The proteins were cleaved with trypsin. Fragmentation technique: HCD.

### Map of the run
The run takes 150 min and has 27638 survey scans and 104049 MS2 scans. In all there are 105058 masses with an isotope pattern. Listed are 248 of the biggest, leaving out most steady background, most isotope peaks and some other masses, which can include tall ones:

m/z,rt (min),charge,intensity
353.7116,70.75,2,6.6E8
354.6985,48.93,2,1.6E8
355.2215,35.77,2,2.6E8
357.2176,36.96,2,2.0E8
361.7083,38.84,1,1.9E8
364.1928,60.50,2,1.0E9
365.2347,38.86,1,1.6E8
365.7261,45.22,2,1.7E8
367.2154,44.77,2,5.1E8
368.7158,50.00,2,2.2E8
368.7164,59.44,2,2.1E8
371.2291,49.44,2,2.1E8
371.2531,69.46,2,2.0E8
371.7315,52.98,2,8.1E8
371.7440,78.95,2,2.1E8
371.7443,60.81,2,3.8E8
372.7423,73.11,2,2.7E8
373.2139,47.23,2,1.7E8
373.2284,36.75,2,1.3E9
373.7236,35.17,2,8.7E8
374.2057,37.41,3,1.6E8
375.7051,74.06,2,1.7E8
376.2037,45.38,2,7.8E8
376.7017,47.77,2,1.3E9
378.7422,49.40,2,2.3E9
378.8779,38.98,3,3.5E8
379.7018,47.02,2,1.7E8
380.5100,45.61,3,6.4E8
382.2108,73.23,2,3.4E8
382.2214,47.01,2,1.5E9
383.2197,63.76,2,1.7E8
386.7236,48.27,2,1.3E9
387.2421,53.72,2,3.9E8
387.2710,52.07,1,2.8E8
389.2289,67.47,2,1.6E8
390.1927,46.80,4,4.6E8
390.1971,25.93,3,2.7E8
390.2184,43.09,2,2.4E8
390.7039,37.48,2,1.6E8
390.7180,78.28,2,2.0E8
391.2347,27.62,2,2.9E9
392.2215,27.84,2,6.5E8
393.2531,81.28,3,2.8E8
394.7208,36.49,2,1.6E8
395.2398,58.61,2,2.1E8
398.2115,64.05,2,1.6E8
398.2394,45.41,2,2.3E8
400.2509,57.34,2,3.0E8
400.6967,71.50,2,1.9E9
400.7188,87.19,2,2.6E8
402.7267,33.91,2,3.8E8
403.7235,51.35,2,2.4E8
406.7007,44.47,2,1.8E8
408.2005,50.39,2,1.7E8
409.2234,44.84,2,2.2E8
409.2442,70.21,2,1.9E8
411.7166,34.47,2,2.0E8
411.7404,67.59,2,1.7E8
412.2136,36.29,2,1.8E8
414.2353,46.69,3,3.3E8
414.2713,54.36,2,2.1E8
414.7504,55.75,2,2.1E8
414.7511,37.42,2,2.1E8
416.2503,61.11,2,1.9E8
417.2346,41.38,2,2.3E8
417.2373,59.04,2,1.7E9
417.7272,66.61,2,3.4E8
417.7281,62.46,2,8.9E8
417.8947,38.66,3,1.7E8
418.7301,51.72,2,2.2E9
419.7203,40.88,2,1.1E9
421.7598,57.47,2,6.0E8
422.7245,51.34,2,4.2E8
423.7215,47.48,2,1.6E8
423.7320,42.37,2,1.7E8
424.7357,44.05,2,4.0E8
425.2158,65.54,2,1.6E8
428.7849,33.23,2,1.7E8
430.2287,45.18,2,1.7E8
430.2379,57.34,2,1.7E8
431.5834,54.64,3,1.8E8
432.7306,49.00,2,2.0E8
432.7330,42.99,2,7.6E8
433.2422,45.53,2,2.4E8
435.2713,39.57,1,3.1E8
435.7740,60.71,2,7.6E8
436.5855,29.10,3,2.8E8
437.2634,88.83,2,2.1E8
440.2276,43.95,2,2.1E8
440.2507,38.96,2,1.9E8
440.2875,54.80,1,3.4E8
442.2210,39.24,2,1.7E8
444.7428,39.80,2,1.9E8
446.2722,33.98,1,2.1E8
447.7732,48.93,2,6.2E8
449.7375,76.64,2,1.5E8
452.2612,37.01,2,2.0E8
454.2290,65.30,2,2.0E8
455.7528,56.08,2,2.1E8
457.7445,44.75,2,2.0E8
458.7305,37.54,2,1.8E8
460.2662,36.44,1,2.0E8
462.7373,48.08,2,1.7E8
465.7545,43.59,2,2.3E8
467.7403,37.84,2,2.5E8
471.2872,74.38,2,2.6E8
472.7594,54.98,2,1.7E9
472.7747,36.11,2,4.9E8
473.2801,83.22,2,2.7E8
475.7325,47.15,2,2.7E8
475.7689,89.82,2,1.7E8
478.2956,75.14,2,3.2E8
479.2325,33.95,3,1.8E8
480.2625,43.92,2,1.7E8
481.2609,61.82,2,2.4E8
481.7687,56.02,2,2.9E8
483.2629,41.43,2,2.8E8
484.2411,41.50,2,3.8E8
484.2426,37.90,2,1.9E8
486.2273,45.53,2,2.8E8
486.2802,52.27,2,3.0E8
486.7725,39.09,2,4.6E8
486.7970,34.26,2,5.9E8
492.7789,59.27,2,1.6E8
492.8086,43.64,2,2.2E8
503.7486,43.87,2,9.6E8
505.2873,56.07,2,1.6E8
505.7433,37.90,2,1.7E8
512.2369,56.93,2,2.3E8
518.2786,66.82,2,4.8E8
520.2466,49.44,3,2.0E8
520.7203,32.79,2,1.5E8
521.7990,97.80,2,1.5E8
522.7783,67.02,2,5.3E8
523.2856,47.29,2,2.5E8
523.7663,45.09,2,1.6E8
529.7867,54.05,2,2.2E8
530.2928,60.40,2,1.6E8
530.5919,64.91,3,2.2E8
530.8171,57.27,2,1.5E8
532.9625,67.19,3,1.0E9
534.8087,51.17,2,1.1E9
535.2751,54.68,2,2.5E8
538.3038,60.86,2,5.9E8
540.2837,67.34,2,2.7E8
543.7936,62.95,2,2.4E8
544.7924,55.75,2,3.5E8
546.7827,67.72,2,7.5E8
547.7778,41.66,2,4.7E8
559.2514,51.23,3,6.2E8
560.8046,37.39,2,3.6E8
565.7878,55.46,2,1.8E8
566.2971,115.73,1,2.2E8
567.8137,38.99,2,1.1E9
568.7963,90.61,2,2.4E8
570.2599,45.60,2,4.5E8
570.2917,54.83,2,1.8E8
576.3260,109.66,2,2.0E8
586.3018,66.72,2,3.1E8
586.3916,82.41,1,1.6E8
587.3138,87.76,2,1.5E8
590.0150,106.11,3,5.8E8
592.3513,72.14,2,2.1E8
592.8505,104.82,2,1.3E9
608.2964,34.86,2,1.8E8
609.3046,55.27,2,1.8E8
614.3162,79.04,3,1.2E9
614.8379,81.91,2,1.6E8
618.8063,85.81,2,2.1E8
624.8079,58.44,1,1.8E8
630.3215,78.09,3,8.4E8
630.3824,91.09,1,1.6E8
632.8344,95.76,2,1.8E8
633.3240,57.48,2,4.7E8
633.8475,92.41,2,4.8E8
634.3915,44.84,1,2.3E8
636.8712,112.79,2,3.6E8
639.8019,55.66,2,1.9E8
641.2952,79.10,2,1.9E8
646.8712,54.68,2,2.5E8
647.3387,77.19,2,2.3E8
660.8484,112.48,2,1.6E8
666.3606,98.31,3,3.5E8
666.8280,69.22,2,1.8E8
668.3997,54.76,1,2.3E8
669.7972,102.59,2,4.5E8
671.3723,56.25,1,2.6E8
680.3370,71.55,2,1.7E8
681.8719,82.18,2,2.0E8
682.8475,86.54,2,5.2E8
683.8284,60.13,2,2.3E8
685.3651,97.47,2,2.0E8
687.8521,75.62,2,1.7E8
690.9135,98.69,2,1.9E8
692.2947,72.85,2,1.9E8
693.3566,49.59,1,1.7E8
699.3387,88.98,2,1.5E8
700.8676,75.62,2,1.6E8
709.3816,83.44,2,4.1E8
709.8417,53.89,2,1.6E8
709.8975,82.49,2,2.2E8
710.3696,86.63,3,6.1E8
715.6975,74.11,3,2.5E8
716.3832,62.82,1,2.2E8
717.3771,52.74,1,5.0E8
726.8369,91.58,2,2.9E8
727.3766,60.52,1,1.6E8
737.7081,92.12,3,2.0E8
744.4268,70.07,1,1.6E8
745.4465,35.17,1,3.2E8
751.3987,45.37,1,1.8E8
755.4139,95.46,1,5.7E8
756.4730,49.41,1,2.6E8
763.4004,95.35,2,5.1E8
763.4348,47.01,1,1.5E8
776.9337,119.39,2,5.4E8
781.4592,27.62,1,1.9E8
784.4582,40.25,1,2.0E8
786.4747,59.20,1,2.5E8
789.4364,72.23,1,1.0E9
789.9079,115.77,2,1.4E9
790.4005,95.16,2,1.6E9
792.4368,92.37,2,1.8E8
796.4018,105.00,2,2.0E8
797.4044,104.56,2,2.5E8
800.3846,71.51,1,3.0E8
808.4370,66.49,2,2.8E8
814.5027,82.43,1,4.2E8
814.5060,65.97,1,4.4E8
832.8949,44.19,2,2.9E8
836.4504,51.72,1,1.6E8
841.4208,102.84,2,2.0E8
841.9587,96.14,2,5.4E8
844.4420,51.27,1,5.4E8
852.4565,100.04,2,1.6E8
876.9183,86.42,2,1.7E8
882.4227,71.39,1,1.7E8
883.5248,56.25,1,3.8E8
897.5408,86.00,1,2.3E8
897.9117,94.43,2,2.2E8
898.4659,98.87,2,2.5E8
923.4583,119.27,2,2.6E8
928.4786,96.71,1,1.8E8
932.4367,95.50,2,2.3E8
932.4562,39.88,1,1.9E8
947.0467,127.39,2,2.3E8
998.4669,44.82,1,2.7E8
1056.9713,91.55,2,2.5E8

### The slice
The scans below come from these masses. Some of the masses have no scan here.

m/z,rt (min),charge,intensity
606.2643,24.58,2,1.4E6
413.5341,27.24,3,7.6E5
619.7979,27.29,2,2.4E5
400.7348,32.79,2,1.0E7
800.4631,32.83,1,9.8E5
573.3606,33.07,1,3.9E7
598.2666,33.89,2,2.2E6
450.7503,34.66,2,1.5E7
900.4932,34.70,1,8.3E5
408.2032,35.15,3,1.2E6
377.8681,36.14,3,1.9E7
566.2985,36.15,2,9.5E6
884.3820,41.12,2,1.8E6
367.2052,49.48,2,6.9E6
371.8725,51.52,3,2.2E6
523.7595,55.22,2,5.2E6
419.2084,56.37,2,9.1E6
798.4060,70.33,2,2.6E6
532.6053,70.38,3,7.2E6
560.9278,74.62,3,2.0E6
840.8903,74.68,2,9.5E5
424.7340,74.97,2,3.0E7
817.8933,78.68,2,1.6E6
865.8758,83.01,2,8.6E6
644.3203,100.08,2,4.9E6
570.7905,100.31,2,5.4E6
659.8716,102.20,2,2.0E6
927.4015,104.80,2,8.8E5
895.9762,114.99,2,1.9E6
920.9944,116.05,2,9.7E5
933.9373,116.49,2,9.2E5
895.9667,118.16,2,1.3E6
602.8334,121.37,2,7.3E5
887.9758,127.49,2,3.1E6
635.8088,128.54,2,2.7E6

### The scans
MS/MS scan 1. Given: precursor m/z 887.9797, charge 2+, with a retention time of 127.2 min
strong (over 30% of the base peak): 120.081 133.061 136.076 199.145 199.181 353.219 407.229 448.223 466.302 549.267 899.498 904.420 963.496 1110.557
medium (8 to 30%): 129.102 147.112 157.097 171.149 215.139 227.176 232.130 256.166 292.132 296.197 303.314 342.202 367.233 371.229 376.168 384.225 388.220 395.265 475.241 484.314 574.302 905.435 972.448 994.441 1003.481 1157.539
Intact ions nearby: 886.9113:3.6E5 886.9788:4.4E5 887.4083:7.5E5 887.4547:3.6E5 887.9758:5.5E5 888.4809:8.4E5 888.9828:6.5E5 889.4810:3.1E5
Suggested sequence: VVITAPSSSAPMFVVGVN (prob. 0.85)
Peak identities:
- immonium F, 120.081
- y1, 133.061
- a2, 171.149
- b2, 199.145
- y2, 232.130
- internal VVG, 256.166
- internal PMF, 376.168
- y4, 388.220
- b4-18, 395.265
- b5-18, 466.302
- internal PMFV, 475.241
- b5, 484.314

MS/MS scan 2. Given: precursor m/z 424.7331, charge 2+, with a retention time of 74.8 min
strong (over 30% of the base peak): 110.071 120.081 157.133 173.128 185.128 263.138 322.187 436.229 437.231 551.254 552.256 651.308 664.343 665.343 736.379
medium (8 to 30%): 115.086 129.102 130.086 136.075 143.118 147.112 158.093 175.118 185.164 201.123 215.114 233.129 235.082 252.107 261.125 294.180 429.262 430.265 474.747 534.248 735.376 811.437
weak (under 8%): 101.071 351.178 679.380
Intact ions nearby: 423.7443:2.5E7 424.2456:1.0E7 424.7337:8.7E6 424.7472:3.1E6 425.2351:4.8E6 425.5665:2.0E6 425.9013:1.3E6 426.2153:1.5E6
Suggested sequence: LANIDFR (prob. 0.70)
Peak identities:
- immonium F, 120.081
- a2, 157.133
- y1-17, 158.093
- y1, 175.118
- b2, 185.128
- y2, 322.187
- y5, 664.343
- y6, 735.376

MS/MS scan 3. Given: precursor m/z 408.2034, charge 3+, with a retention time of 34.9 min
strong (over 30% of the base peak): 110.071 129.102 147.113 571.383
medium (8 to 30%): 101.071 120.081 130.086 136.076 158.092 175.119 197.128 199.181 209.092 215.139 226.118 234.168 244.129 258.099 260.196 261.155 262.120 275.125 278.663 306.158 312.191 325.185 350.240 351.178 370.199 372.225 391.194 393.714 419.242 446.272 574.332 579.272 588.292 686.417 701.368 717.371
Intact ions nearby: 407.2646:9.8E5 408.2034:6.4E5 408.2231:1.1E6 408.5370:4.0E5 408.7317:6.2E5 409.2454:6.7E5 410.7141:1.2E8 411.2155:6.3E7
Suggested sequence: HHIANAC(cam)LMR (prob. 0.99)
Peak identities:
- immonium H, 110.071
- y1-17, 158.092
- y1, 175.119
- b2, 275.125
- y2, 306.158
- b3-18, 370.199
- y3, 419.242
- y4, 579.272

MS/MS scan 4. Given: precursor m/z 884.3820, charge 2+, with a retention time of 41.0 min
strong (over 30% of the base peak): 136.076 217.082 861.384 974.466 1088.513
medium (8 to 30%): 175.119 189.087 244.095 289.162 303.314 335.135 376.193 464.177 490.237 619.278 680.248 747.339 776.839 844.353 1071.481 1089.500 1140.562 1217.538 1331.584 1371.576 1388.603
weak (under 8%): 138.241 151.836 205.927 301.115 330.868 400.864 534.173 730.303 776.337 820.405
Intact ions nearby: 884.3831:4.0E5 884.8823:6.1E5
Suggested sequence: SEYGNENINQENSNR (prob. 0.99)
Peak identities:
- immonium Y, 136.076
- y1, 175.119
- a2, 189.087
- b2, 217.082
- internal NE, 244.095
- y2, 289.162
- internal GNE, 301.115
- internal YGN, 335.135
- y3, 376.193
- internal EYGN, 464.177
- y4, 490.237
- b5-17, 534.173
- y5, 619.278
- b6, 680.248
- y6-17, 730.303
- y6, 747.339
- y13^2+, 776.337
- y13^2+ isotope, 776.839
- y7-17, 844.353
- y7, 861.384
- y8, 974.466
- y9-17, 1071.481
- y9, 1088.513
- y10, 1217.538
- y11, 1331.584
- y12-17, 1371.576
- y12, 1388.603

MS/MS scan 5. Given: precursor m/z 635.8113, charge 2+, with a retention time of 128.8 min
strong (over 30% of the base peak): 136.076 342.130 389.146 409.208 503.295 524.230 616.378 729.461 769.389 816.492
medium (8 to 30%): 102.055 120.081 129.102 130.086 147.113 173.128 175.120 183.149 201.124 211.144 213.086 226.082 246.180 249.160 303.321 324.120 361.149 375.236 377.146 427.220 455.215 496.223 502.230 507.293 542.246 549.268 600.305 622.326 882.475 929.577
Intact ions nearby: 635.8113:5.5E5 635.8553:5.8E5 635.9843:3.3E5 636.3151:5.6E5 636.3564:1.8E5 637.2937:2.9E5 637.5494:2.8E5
Suggested sequence: (pyro)-QNYLFDNFVK (prob. 0.99)
Peak identities:
- immonium F, 120.081
- y1-18, 129.102
- y1-17, 130.086
- immonium Y, 136.076
- y1, 147.113
- b2, 226.082
- y2, 246.180
- a3, 361.149
- internal FDN, 377.146
- b3, 389.146
- b4, 502.230
- y4, 507.293
- y5, 622.326
- y6, 769.389
- y7, 882.475

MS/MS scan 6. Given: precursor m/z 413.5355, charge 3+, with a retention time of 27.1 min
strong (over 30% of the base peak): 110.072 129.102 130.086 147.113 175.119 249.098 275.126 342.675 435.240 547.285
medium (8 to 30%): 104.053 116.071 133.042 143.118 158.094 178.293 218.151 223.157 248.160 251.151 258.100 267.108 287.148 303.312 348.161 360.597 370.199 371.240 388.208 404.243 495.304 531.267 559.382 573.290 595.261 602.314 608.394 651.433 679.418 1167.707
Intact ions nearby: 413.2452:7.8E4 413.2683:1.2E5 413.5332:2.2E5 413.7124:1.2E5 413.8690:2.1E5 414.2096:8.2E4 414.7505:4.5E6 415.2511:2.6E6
Relative to scan 3, the neutral mass is about 16.00 Da heavier. The peaks in common include scan 3's b2 and y1. Shifted by that mass: scan 3's y3 to 435.240, y4 to 595.261.
Suggested sequence: HHIANAC(cam)LM(ox)R (prob. 0.99)
Peak identities:
- immonium M, 104.053
- immonium H, 110.072
- immonium C(cam), 133.042
- y1-17, 158.094
- y1, 175.119
- b2, 275.126
- b5^2+, 287.148
- b3-18, 370.199
- y3-64, 371.240
- b3, 388.208
- y3, 435.240
- b5, 573.290
- y4, 595.261

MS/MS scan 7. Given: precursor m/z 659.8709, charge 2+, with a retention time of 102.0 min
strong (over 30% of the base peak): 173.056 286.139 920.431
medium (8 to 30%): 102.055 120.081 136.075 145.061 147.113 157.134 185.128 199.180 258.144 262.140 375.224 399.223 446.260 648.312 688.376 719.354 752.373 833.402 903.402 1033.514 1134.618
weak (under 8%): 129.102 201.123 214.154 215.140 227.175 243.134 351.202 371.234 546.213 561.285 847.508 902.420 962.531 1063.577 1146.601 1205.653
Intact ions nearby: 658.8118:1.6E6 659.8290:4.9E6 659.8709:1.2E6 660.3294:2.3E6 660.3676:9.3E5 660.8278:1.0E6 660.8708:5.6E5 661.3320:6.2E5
Suggested sequence: IAATDAQALLGFK (prob. 0.90)
Peak identities:
- immonium F, 120.081
- y1-18, 129.102
- y1, 147.113
- a2, 157.134
- b2, 185.128
- y3, 351.202
- y8, 847.508
- y9, 962.531
- y10, 1063.577
- y11, 1134.618
- y12, 1205.653

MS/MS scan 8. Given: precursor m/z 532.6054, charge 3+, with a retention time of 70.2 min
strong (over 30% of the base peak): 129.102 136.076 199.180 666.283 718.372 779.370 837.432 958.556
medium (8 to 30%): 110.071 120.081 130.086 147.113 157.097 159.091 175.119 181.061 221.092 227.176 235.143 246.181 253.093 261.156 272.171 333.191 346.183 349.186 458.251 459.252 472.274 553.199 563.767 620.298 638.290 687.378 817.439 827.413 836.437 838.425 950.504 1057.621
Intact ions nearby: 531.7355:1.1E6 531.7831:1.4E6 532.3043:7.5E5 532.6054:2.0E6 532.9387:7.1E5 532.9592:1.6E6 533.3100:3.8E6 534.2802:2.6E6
Suggested sequence: DHGEGGIIVGSALENK (prob. 0.90)
Peak identities:
- immonium H, 110.071
- y1-18, 129.102
- y1-17, 130.086
- y1, 147.113
- b2, 253.093
- y2, 261.156
- b6, 553.199
- a7, 638.290
- b7, 666.283
- y7, 718.372
- b8, 779.370
- y8, 817.439

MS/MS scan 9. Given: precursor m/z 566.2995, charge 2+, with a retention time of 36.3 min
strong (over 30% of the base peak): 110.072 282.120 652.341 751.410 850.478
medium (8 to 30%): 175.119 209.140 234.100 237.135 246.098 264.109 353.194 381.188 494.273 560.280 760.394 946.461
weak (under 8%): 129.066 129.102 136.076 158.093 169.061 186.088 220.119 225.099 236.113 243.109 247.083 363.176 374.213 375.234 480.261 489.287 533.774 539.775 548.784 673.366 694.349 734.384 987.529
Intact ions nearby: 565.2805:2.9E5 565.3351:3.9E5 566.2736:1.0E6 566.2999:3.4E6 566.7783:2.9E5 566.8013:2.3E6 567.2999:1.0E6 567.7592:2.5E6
Suggested sequence: GSHVVYNSIR (prob. 0.99)
Peak identities:
- immonium H, 110.072
- immonium Y, 136.076
- y1-17, 158.093
- y1, 175.119
- internal HV-28, 209.140
- internal SH, 225.099
- internal HV, 237.135
- b3-18, 264.109
- b3, 282.120
- a4, 353.194
- b4-18, 363.176
- y3, 375.234
- b4, 381.188
- b5, 480.261
- y8^2+, 494.273
- y5, 652.341
- y6-17, 734.384
- y6, 751.410
- y7, 850.478
- y8, 987.529

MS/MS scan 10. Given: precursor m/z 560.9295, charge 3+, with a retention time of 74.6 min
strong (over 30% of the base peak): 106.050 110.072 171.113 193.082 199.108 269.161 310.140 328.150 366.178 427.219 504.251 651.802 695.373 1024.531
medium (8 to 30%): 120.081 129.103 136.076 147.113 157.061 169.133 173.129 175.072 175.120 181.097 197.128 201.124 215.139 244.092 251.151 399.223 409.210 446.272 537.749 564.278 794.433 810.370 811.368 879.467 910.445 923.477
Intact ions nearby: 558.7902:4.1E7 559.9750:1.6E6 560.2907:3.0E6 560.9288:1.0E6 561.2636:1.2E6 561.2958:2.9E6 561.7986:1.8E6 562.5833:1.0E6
Suggested sequence: DIHINWTGHGGNVSSS (prob. 0.90)
Peak identities:
- y1, 106.050
- immonium H, 110.072
- y2-18, 175.072
- y2, 193.082
- a2, 201.124
- b3, 366.178
- b12^2+, 651.802

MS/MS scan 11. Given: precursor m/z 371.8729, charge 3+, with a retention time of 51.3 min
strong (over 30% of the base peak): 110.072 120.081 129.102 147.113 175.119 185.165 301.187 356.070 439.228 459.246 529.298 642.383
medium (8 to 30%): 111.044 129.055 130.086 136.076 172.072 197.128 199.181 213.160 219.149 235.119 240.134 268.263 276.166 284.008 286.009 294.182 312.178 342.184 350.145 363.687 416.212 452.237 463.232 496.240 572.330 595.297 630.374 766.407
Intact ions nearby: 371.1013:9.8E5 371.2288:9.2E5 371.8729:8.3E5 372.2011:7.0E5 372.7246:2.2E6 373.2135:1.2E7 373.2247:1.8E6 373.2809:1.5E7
Suggested sequence: IPHDIVYTR (prob. 0.99)
Peak identities:
- immonium H, 110.072
- immonium Y, 136.076
- y1, 175.119
- y2, 276.166
- internal PHD, 350.145
- y3, 439.228
- y7^2+, 452.237
- b4, 463.232
- y6, 766.407

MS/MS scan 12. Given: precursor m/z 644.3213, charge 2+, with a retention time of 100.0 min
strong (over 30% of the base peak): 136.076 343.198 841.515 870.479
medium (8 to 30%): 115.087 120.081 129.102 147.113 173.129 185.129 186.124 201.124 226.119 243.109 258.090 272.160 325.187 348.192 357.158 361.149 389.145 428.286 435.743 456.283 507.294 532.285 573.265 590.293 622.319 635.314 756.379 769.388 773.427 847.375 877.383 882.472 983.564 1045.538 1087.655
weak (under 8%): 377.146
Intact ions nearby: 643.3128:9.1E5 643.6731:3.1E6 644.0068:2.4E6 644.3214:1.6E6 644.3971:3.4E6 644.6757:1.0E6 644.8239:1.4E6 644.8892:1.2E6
Against scan 5, this peptide measures about 17.02 Da heavier. The peaks in common include that scan's y1, y4, y5, y6 and y7. Moved by the same mass: that scan's b2 to 243.109.
Suggested sequence: QNYLFDNFVK (prob. 0.99)
Peak identities:
- immonium F, 120.081
- y1-18, 129.102
- immonium Y, 136.076
- y1, 147.113
- b2, 243.109
- internal FDN, 377.146
- b3-17, 389.145
- y4, 507.294
- y5, 622.319
- precursor-18^2+, 635.314
- y6, 769.388
- b7-18, 877.383
- y7, 882.472
- y8, 1045.538

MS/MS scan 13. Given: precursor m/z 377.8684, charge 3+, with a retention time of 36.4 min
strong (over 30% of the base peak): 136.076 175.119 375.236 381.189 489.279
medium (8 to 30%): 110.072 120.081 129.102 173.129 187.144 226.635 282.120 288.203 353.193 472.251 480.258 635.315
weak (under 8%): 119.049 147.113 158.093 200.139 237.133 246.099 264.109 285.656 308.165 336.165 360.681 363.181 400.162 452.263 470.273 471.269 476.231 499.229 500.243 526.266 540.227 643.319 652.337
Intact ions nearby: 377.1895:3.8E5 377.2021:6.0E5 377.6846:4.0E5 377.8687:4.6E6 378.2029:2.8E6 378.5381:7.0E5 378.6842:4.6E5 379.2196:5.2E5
The same neutral mass as scan 9, at another charge and at about the same time. Recurring here: that scan's b3, b4, b5, y1, y3 and y5.
Suggested sequence: GSHVVYNSIR (prob. 0.99)
Peak identities:
- immonium H, 110.072
- immonium Y, 136.076
- y1-17, 158.093
- y1, 175.119
- internal HV, 237.133
- b3-18, 264.109
- b3, 282.120
- y2, 288.203
- a4, 353.193
- b4-18, 363.181
- y3, 375.236
- b4, 381.189
- a5, 452.263
- y4-18, 471.269
- y4-17, 472.251
- b5, 480.258
- y4, 489.279
- y5-17, 635.315
- b6, 643.319
- y5, 652.337

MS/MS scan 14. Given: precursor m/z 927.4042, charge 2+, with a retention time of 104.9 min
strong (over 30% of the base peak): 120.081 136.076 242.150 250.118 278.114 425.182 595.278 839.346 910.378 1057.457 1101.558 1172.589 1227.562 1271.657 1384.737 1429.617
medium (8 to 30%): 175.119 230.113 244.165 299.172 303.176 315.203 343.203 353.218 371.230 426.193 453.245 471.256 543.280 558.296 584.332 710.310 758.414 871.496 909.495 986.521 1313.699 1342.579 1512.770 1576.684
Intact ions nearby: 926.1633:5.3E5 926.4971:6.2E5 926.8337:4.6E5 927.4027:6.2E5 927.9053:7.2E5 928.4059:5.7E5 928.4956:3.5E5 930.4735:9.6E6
Suggested sequence: NYFSDGLFAEDEYQR (prob. 0.99)
Peak identities:
- immonium F, 120.081
- immonium Y, 136.076
- y1, 175.119
- a2, 250.118
- b2, 278.114
- y2, 303.176
- b3, 425.182
- y4, 595.278
- y5, 710.310
- y6, 839.346
- y7, 910.378
- y8, 1057.457
- y10, 1227.562
- y11, 1342.579
- y12, 1429.617
- y13, 1576.684

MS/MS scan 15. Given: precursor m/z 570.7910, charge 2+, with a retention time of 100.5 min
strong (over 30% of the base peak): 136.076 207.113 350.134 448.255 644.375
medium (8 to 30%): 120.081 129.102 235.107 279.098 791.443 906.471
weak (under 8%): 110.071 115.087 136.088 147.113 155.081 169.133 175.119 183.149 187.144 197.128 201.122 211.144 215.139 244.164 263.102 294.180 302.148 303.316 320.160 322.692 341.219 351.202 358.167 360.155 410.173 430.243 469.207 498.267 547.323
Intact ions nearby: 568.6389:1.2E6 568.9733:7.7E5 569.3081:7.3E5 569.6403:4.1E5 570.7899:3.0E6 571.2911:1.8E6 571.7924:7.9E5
Suggested sequence: AYDFPVPGFK (prob. 0.99)
Peak identities:
- immonium F, 120.081
- y1-18, 129.102
- immonium Y, 136.076
- y1, 147.113
- internal PG, 155.081
- internal PV-28, 169.133
- internal PV, 197.128
- a2, 207.113
- b2, 235.107
- internal DF, 263.102
- internal YD, 279.098
- y2, 294.180
- internal PGF, 302.148
- y6^2+, 322.692
- b3, 350.134
- y3, 351.202
- internal DFP, 360.155
- y4-18, 430.243
- y4, 448.255
- internal PVPGF, 498.267
- y5, 547.323
- y6, 644.375
- y7, 791.443
- y8, 906.471

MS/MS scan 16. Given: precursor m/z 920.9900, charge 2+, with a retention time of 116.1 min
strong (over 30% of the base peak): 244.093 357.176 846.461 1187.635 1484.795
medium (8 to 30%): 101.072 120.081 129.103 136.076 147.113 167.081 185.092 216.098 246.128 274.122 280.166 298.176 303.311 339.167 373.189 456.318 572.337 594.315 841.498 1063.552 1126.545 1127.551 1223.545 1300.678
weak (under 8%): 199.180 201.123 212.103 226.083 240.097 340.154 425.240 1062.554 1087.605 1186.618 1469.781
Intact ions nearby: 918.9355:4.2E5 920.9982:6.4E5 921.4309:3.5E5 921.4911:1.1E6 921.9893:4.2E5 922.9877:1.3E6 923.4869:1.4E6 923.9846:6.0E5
Suggested sequence: NELPSLPMLPSEATLTK (prob. 0.90)
Peak identities:
- y1-18, 129.103
- y1, 147.113
- internal PS-18, 167.081
- internal PS, 185.092
- internal SL, 201.123
- a2, 216.098
- b2-18, 226.083
- b2, 244.093
- internal LPS-18, 280.166
- internal LPS, 298.176
- b3-18, 339.167
- b3-17, 340.154
- b3, 357.176
- y11^2+, 594.315
- y8, 846.461
- y11, 1187.635
- y14, 1484.795

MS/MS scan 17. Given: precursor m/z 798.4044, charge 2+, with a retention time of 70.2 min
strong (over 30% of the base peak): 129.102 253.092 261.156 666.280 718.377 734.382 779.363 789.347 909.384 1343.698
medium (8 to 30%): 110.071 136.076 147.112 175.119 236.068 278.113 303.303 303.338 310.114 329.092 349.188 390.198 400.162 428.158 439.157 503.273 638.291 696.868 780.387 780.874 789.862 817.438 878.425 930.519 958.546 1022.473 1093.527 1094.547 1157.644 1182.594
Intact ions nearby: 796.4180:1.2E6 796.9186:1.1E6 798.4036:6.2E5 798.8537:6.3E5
Same neutral mass as scan 8, in a different charge state and at about the same time. Shared peaks include scan 8's b2, b7, b8, y1, y2, y7 and y8.
Suggested sequence: DHGEGGIIVGSALENK (prob. 0.99)
Peak identities:
- immonium H, 110.071
- y1-18, 129.102
- y1, 147.112
- b2, 253.092
- y2, 261.156
- b3, 310.114
- y3, 390.198
- b4, 439.157
- y4, 503.273
- b7, 666.280
- y7, 718.377
- b8, 779.363
- y8, 817.438
- b9, 878.425
- y9, 930.519
- b11, 1022.473
- b12, 1093.527
- y12, 1157.644
- y14, 1343.698

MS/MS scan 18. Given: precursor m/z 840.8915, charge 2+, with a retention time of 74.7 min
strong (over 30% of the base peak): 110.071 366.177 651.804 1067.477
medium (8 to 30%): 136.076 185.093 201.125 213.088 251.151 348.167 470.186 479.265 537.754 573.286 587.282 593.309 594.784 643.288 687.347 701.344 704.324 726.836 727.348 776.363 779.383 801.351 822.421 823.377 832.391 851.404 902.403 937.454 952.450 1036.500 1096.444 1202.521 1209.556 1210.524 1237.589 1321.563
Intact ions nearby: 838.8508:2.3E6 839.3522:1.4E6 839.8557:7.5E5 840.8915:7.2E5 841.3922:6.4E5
Suggested sequence: DIHINWTGHGGNVSSS (prob. 0.99)
Peak identities:
- immonium H, 110.071
- a2, 201.125
- internal IH, 251.151
- b3-18, 348.167
- b3, 366.177
- b4, 479.265
- b9^2+, 537.754
- b5, 593.309
- b11^2+, 594.784
- b12-17^2+, 643.288
- b12^2+, 651.804
- b13^2+, 701.344
- y14^2+, 726.836
- b6, 779.383
- y9, 801.351
- precursor-17^2+, 832.391
- y10, 902.403
- b8, 937.454
- y12, 1202.521

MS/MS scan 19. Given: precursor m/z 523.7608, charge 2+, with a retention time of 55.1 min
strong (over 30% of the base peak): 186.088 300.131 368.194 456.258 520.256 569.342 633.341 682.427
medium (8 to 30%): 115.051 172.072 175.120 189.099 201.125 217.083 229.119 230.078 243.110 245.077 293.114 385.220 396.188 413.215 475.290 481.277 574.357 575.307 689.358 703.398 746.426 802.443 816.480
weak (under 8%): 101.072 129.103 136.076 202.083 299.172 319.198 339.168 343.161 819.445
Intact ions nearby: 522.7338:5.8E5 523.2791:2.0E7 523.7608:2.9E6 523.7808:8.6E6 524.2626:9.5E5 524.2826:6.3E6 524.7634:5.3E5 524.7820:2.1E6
Suggested sequence: DEINAEISR (prob. 0.90)
Peak identities:
- y1, 175.120
- a2, 217.083
- b2, 245.077
- y6, 689.358
- y7, 802.443

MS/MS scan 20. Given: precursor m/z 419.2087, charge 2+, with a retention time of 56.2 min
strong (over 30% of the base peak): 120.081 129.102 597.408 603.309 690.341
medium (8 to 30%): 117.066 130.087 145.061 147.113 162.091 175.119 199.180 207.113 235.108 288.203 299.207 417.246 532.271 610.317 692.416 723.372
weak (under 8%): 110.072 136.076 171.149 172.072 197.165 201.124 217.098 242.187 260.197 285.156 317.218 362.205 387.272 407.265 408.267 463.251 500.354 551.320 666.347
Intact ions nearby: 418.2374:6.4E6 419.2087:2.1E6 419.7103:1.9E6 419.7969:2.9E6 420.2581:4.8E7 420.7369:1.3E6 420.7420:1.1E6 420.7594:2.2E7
Suggested sequence: FSADELR (prob. 0.95)
Peak identities:
- immonium F, 120.081
- y1, 175.119
- a2, 207.113
- b2-18, 217.098
- b2, 235.108
- y2, 288.203
- y3, 417.246
- y4, 532.271
- y5, 603.309
- y6, 690.341

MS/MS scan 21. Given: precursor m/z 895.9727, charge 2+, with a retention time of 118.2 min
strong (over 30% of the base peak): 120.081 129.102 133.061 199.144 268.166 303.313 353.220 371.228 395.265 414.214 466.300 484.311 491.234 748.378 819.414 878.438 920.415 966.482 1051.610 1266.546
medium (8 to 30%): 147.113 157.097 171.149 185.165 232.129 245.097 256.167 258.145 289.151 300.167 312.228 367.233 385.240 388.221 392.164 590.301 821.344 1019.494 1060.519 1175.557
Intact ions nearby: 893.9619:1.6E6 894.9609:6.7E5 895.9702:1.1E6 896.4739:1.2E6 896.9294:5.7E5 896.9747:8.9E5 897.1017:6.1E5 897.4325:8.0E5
Relative to scan 1, this peptide measures about 15.99 Da heavier. Recurring here: scan 1's b2, b5, y1, y2 and y4.
Suggested sequence: VVITAPSSSAPM(ox)FVVGVN (prob. 0.90)
Peak identities:
- immonium F, 120.081
- y1, 133.061
- a2, 171.149
- b2, 199.144
- y2, 232.129
- internal VVG, 256.167
- y3, 289.151
- b3, 312.228
- y4, 388.221
- internal PM(ox)F, 392.164
- b4-18, 395.265
- b5-18, 466.300
- b5, 484.311
- internal PM(ox)FV, 491.234
- internal PM(ox)FVV, 590.301
- y8, 878.438
- y10-17, 1019.494

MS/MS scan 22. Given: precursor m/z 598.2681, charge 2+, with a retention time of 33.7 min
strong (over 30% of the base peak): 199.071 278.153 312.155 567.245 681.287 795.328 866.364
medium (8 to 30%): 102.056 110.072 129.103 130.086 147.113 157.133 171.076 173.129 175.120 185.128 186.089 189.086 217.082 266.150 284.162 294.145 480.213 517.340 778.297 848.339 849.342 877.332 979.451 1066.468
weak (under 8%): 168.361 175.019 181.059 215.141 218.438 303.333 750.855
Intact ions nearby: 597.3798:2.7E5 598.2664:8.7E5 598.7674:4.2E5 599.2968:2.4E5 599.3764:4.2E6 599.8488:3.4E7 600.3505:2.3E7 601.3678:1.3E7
Suggested sequence: ESIANNSSDMK (prob. 0.99)
Peak identities:
- a1, 102.056
- y1-18, 129.103
- y1-17, 130.086
- y1, 147.113
- internal IA-28, 157.133
- internal IA, 185.128
- internal AN, 186.089
- a2, 189.086
- b2-18, 199.071
- b2, 217.082
- y2, 278.153
- b3-18, 312.155
- y4, 480.213
- y5, 567.245
- y6, 681.287
- y7-17, 778.297
- y7, 795.328
- y8-17, 849.342
- y8, 866.364
- y9, 979.451

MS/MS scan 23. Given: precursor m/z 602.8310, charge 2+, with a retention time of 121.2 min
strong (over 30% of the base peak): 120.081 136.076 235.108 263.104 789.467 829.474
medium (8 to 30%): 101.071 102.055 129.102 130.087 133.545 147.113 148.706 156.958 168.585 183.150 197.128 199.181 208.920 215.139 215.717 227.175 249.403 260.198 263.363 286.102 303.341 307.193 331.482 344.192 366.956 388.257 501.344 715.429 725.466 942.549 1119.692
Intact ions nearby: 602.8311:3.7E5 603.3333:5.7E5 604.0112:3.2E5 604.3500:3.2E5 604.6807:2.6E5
Suggested sequence: DFLNDVIQLK (prob. 0.99)
Peak identities:
- immonium Q, 101.071
- immonium F, 120.081
- y1-18, 129.102
- y1-17, 130.087
- y1, 147.113
- a2, 235.108
- y2, 260.198
- b2, 263.104
- y3, 388.257
- y4, 501.344
- y6, 715.429
- y7, 829.474

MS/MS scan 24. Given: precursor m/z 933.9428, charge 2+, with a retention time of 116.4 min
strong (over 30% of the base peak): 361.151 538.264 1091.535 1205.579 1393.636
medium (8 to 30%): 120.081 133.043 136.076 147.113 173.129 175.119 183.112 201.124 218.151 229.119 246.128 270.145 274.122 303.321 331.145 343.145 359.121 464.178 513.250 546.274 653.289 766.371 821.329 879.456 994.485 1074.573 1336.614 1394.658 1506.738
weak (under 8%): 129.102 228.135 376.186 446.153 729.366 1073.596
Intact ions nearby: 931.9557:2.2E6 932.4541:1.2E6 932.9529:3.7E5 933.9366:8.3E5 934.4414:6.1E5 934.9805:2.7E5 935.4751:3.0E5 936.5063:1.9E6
Suggested sequence: SIC(cam)LGMNPDILDAYER (prob. 0.99)
Peak identities:
- immonium C(cam), 133.043
- immonium Y, 136.076
- a2, 173.129
- y1, 175.119
- b2-18, 183.112
- b2, 201.124
- internal DI, 229.119
- internal IC(cam)-28, 246.128
- internal IC(cam), 274.122
- internal C(cam)LG, 331.145
- b3-18, 343.145
- b3, 361.151
- b5-18, 513.250
- y4, 538.264
- y9^2+, 546.274
- y5, 653.289
- y6, 766.371
- y7, 879.456
- y8, 994.485
- y9, 1091.535
- y10, 1205.579
- y11, 1336.614
- y12, 1393.636
- y13, 1506.738

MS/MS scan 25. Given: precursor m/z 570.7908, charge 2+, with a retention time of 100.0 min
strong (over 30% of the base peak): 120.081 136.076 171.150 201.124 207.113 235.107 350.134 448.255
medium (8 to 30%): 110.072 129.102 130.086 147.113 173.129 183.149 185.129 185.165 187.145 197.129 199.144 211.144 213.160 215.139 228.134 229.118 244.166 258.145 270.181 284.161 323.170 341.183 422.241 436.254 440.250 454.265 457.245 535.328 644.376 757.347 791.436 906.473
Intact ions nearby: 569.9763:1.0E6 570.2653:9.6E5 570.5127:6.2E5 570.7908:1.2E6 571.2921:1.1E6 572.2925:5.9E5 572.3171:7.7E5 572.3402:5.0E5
The same precursor as scan 15. Shared peaks include that scan's b2, b3, y1, y4, y6 and y8.
Suggested sequence: AYDFPVPGFK (prob. 0.99)
Peak identities:
- immonium F, 120.081
- y1-18, 129.102
- y1-17, 130.086
- immonium Y, 136.076
- y1, 147.113
- internal PV, 197.129
- a2, 207.113
- b2, 235.107
- b3, 350.134
- y4, 448.255
- y6, 644.376
- y8, 906.473

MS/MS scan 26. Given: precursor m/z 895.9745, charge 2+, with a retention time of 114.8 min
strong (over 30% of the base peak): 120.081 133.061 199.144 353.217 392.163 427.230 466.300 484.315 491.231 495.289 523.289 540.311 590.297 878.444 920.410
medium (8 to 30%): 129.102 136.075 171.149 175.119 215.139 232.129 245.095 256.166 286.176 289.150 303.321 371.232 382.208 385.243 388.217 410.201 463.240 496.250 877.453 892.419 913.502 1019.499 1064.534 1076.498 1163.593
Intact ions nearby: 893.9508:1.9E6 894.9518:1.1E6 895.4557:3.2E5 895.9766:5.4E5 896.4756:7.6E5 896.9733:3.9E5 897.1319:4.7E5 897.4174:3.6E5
Same precursor as scan 21, but 3 min earlier. Recurring here: scan 21's b2, b5, y1, y2, y3, y4 and y8.
Suggested sequence: VVITAPSSSAPM(ox)FVVGVN (prob. 0.90)
Peak identities:
- immonium F, 120.081
- y1, 133.061
- a2, 171.149
- b2, 199.144
- y2, 232.129
- internal VVG, 256.166
- internal ITA, 286.176
- y3, 289.150
- internal VITA, 385.243
- y4, 388.217
- internal PM(ox)F, 392.163
- b5-18, 466.300
- b5, 484.315
- internal PM(ox)FV, 491.231
- internal PM(ox)FVV, 590.297
- y8, 878.444
- b10, 913.502

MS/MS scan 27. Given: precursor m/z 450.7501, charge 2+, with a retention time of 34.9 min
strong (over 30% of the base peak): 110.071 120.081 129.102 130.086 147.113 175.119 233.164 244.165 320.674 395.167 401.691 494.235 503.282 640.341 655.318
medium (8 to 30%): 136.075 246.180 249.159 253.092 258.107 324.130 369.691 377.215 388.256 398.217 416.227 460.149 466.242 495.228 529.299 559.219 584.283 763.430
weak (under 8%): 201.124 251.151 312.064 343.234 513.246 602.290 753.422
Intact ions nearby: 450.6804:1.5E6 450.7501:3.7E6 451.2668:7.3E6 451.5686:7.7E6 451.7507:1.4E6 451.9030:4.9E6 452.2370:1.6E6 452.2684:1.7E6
Suggested sequence: FIHDAAVK (prob. 0.99)
Peak identities:
- immonium H, 110.071
- immonium F, 120.081
- y1-18, 129.102
- y1-17, 130.086
- y1, 147.113
- a2, 233.164
- y2, 246.180
- internal IH, 251.151
- internal HD, 253.092
- internal DAA, 258.107
- y6^2+, 320.674
- internal HDA, 324.130
- y7^2+, 377.215
- y4, 388.256
- internal HDAA, 395.167
- b3, 398.217
- y5, 503.282
- b4, 513.246
- b5, 584.283
- y6, 640.341
- b6, 655.318
- y7, 753.422

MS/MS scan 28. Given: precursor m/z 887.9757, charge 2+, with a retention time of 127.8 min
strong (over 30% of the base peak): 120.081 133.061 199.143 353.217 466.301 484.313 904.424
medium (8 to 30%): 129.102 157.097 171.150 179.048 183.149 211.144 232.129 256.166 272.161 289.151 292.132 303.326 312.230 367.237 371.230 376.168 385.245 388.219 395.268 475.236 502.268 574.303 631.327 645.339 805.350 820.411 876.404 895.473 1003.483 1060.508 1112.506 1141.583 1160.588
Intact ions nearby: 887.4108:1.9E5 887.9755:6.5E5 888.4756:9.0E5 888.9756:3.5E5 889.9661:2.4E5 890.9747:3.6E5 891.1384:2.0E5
Same precursor as scan 1. Recurring here: scan 1's b2, b5, y1, y2 and y4.
Suggested sequence: VVITAPSSSAPMFVVGVN (prob. 0.90)
Peak identities:
- immonium F, 120.081
- internal VG-28, 129.102
- y1, 133.061
- internal VG, 157.097
- a2, 171.150
- b2, 199.143
- y2, 232.129
- internal VVG, 256.166
- y3, 289.151
- b3, 312.230
- internal PMF, 376.168
- internal VITA, 385.245
- y4, 388.219
- b4-18, 395.268
- b5-18, 466.301
- internal PMFV, 475.236
- b5, 484.313
- internal PMFVV, 574.303
- internal PMFVVG, 631.327
- y10-17, 1003.483
- b12, 1141.583

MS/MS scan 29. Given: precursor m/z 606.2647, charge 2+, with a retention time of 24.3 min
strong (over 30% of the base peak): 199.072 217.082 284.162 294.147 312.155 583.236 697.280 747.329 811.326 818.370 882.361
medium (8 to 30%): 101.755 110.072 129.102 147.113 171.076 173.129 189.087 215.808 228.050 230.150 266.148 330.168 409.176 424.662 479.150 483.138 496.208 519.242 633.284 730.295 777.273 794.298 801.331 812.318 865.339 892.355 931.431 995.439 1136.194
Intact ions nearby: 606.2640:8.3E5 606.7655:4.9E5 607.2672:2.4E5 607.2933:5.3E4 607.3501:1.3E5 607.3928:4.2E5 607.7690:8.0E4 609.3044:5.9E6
Compared with scan 22, the neutral mass is about 15.99 Da heavier. The peaks in common include scan 22's b2 and y1. Shifted by that mass: scan 22's y2 to 294.147, y4 to 496.208, y5 to 583.236, y6 to 697.280, y7 to 811.326.
Suggested sequence: ESIANNSSDM(ox)K (prob. 0.99)
Peak identities:
- y1-18, 129.102
- y1, 147.113
- a2, 189.087
- b2-18, 199.072
- b2, 217.082
- y2-64, 230.150
- y2, 294.147
- b3-18, 312.155
- b3, 330.168
- y3, 409.176
- y4, 496.208
- y5-64, 519.242
- y5, 583.236
- y6-64, 633.284
- y6, 697.280
- y7-64, 747.329
- y7-17, 794.298
- y7, 811.326
- y8-64, 818.370
- y8-17, 865.339
- y8, 882.361
- y9, 995.439

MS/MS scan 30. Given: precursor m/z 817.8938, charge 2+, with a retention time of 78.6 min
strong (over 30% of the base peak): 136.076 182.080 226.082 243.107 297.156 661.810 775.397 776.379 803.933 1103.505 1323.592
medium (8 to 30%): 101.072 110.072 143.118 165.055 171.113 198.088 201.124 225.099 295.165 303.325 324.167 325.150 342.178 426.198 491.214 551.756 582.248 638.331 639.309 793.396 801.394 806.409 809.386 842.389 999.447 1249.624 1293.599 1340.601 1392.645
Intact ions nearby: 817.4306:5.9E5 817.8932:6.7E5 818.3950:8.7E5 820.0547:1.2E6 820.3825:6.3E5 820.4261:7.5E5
Suggested sequence: QNVTNVHPTEYGLY (prob. 0.90)
Peak identities:
- a1, 101.072
- immonium H, 110.072
- immonium Y, 136.076
- internal GL-28, 143.118
- internal GL, 171.113
- y1, 182.080
- internal VT, 201.124
- b2-18, 225.099
- b2-17, 226.082
- b2, 243.107
- y2, 295.165
- b3-18, 324.167
- b3-17, 325.150
- b3, 342.178
- b4-17, 426.198
- internal PTEY, 491.214
- b6-18, 638.331
- b6-17, 639.309
- b12-18^2+, 661.810
- b7-18, 775.397
- b7-17, 776.379
- b7, 793.396
- precursor-17^2+, 809.386
- y7, 842.389
- b10-17, 1103.505
- y11, 1293.599
- b12-17, 1323.592
- b12, 1340.601

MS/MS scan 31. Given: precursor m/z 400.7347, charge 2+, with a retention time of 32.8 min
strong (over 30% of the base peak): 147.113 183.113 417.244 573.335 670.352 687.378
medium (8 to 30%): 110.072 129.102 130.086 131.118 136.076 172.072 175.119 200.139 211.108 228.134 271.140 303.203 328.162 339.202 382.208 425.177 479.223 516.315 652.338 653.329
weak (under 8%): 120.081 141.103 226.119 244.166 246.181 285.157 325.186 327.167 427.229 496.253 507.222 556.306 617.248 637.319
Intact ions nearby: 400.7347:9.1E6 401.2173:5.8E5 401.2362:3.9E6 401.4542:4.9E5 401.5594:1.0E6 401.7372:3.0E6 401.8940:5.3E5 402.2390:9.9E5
Suggested sequence: LNGVNGVK (prob. 0.99)
Peak identities:
- y1-18, 129.102
- y1-17, 130.086
- y1, 147.113
- internal NG, 172.072
- a2, 200.139
- b2-17, 211.108
- b2, 228.134
- y2, 246.181
- internal NGV, 271.140
- b3, 285.157
- y3, 303.203
- internal GVNG, 328.162
- y4, 417.244
- y5, 516.315
- y6-17, 556.306
- y6, 573.335
- y7-17, 670.352
- y7, 687.378

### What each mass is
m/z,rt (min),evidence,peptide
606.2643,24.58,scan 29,ESIANNSSDM(ox)K
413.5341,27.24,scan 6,HHIANAC(cam)LM(ox)R
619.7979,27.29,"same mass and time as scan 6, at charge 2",HHIANAC(cam)LM(ox)R
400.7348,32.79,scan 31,LNGVNGVK
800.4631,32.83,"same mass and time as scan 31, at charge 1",LNGVNGVK
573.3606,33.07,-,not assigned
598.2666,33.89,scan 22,ESIANNSSDMK
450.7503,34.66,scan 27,FIHDAAVK
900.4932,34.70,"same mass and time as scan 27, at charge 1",FIHDAAVK
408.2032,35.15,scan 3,HHIANAC(cam)LMR
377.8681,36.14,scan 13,GSHVVYNSIR
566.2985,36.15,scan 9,GSHVVYNSIR
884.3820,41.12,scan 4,SEYGNENINQENSNR
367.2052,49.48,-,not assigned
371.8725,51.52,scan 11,IPHDIVYTR
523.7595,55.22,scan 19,DEINAEISR
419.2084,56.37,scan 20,FSADELR
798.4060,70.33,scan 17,DHGEGGIIVGSALENK
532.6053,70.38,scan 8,DHGEGGIIVGSALENK
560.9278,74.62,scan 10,DIHINWTGHGGNVSSS
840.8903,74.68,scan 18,DIHINWTGHGGNVSSS
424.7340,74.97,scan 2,LANIDFR (uncertain)
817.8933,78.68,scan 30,QNVTNVHPTEYGLY
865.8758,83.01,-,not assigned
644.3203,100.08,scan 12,QNYLFDNFVK
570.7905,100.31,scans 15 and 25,AYDFPVPGFK
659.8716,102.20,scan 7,IAATDAQALLGFK
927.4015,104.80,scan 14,NYFSDGLFAEDEYQR
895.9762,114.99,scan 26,VVITAPSSSAPM(ox)FVVGVN
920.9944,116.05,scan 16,NELPSLPMLPSEATLTK
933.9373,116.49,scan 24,SIC(cam)LGMNPDILDAYER
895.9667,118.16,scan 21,VVITAPSSSAPM(ox)FVVGVN
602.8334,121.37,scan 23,DFLNDVIQLK
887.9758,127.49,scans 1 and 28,VVITAPSSSAPMFVVGVN
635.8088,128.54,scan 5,(pyro)-QNYLFDNFVK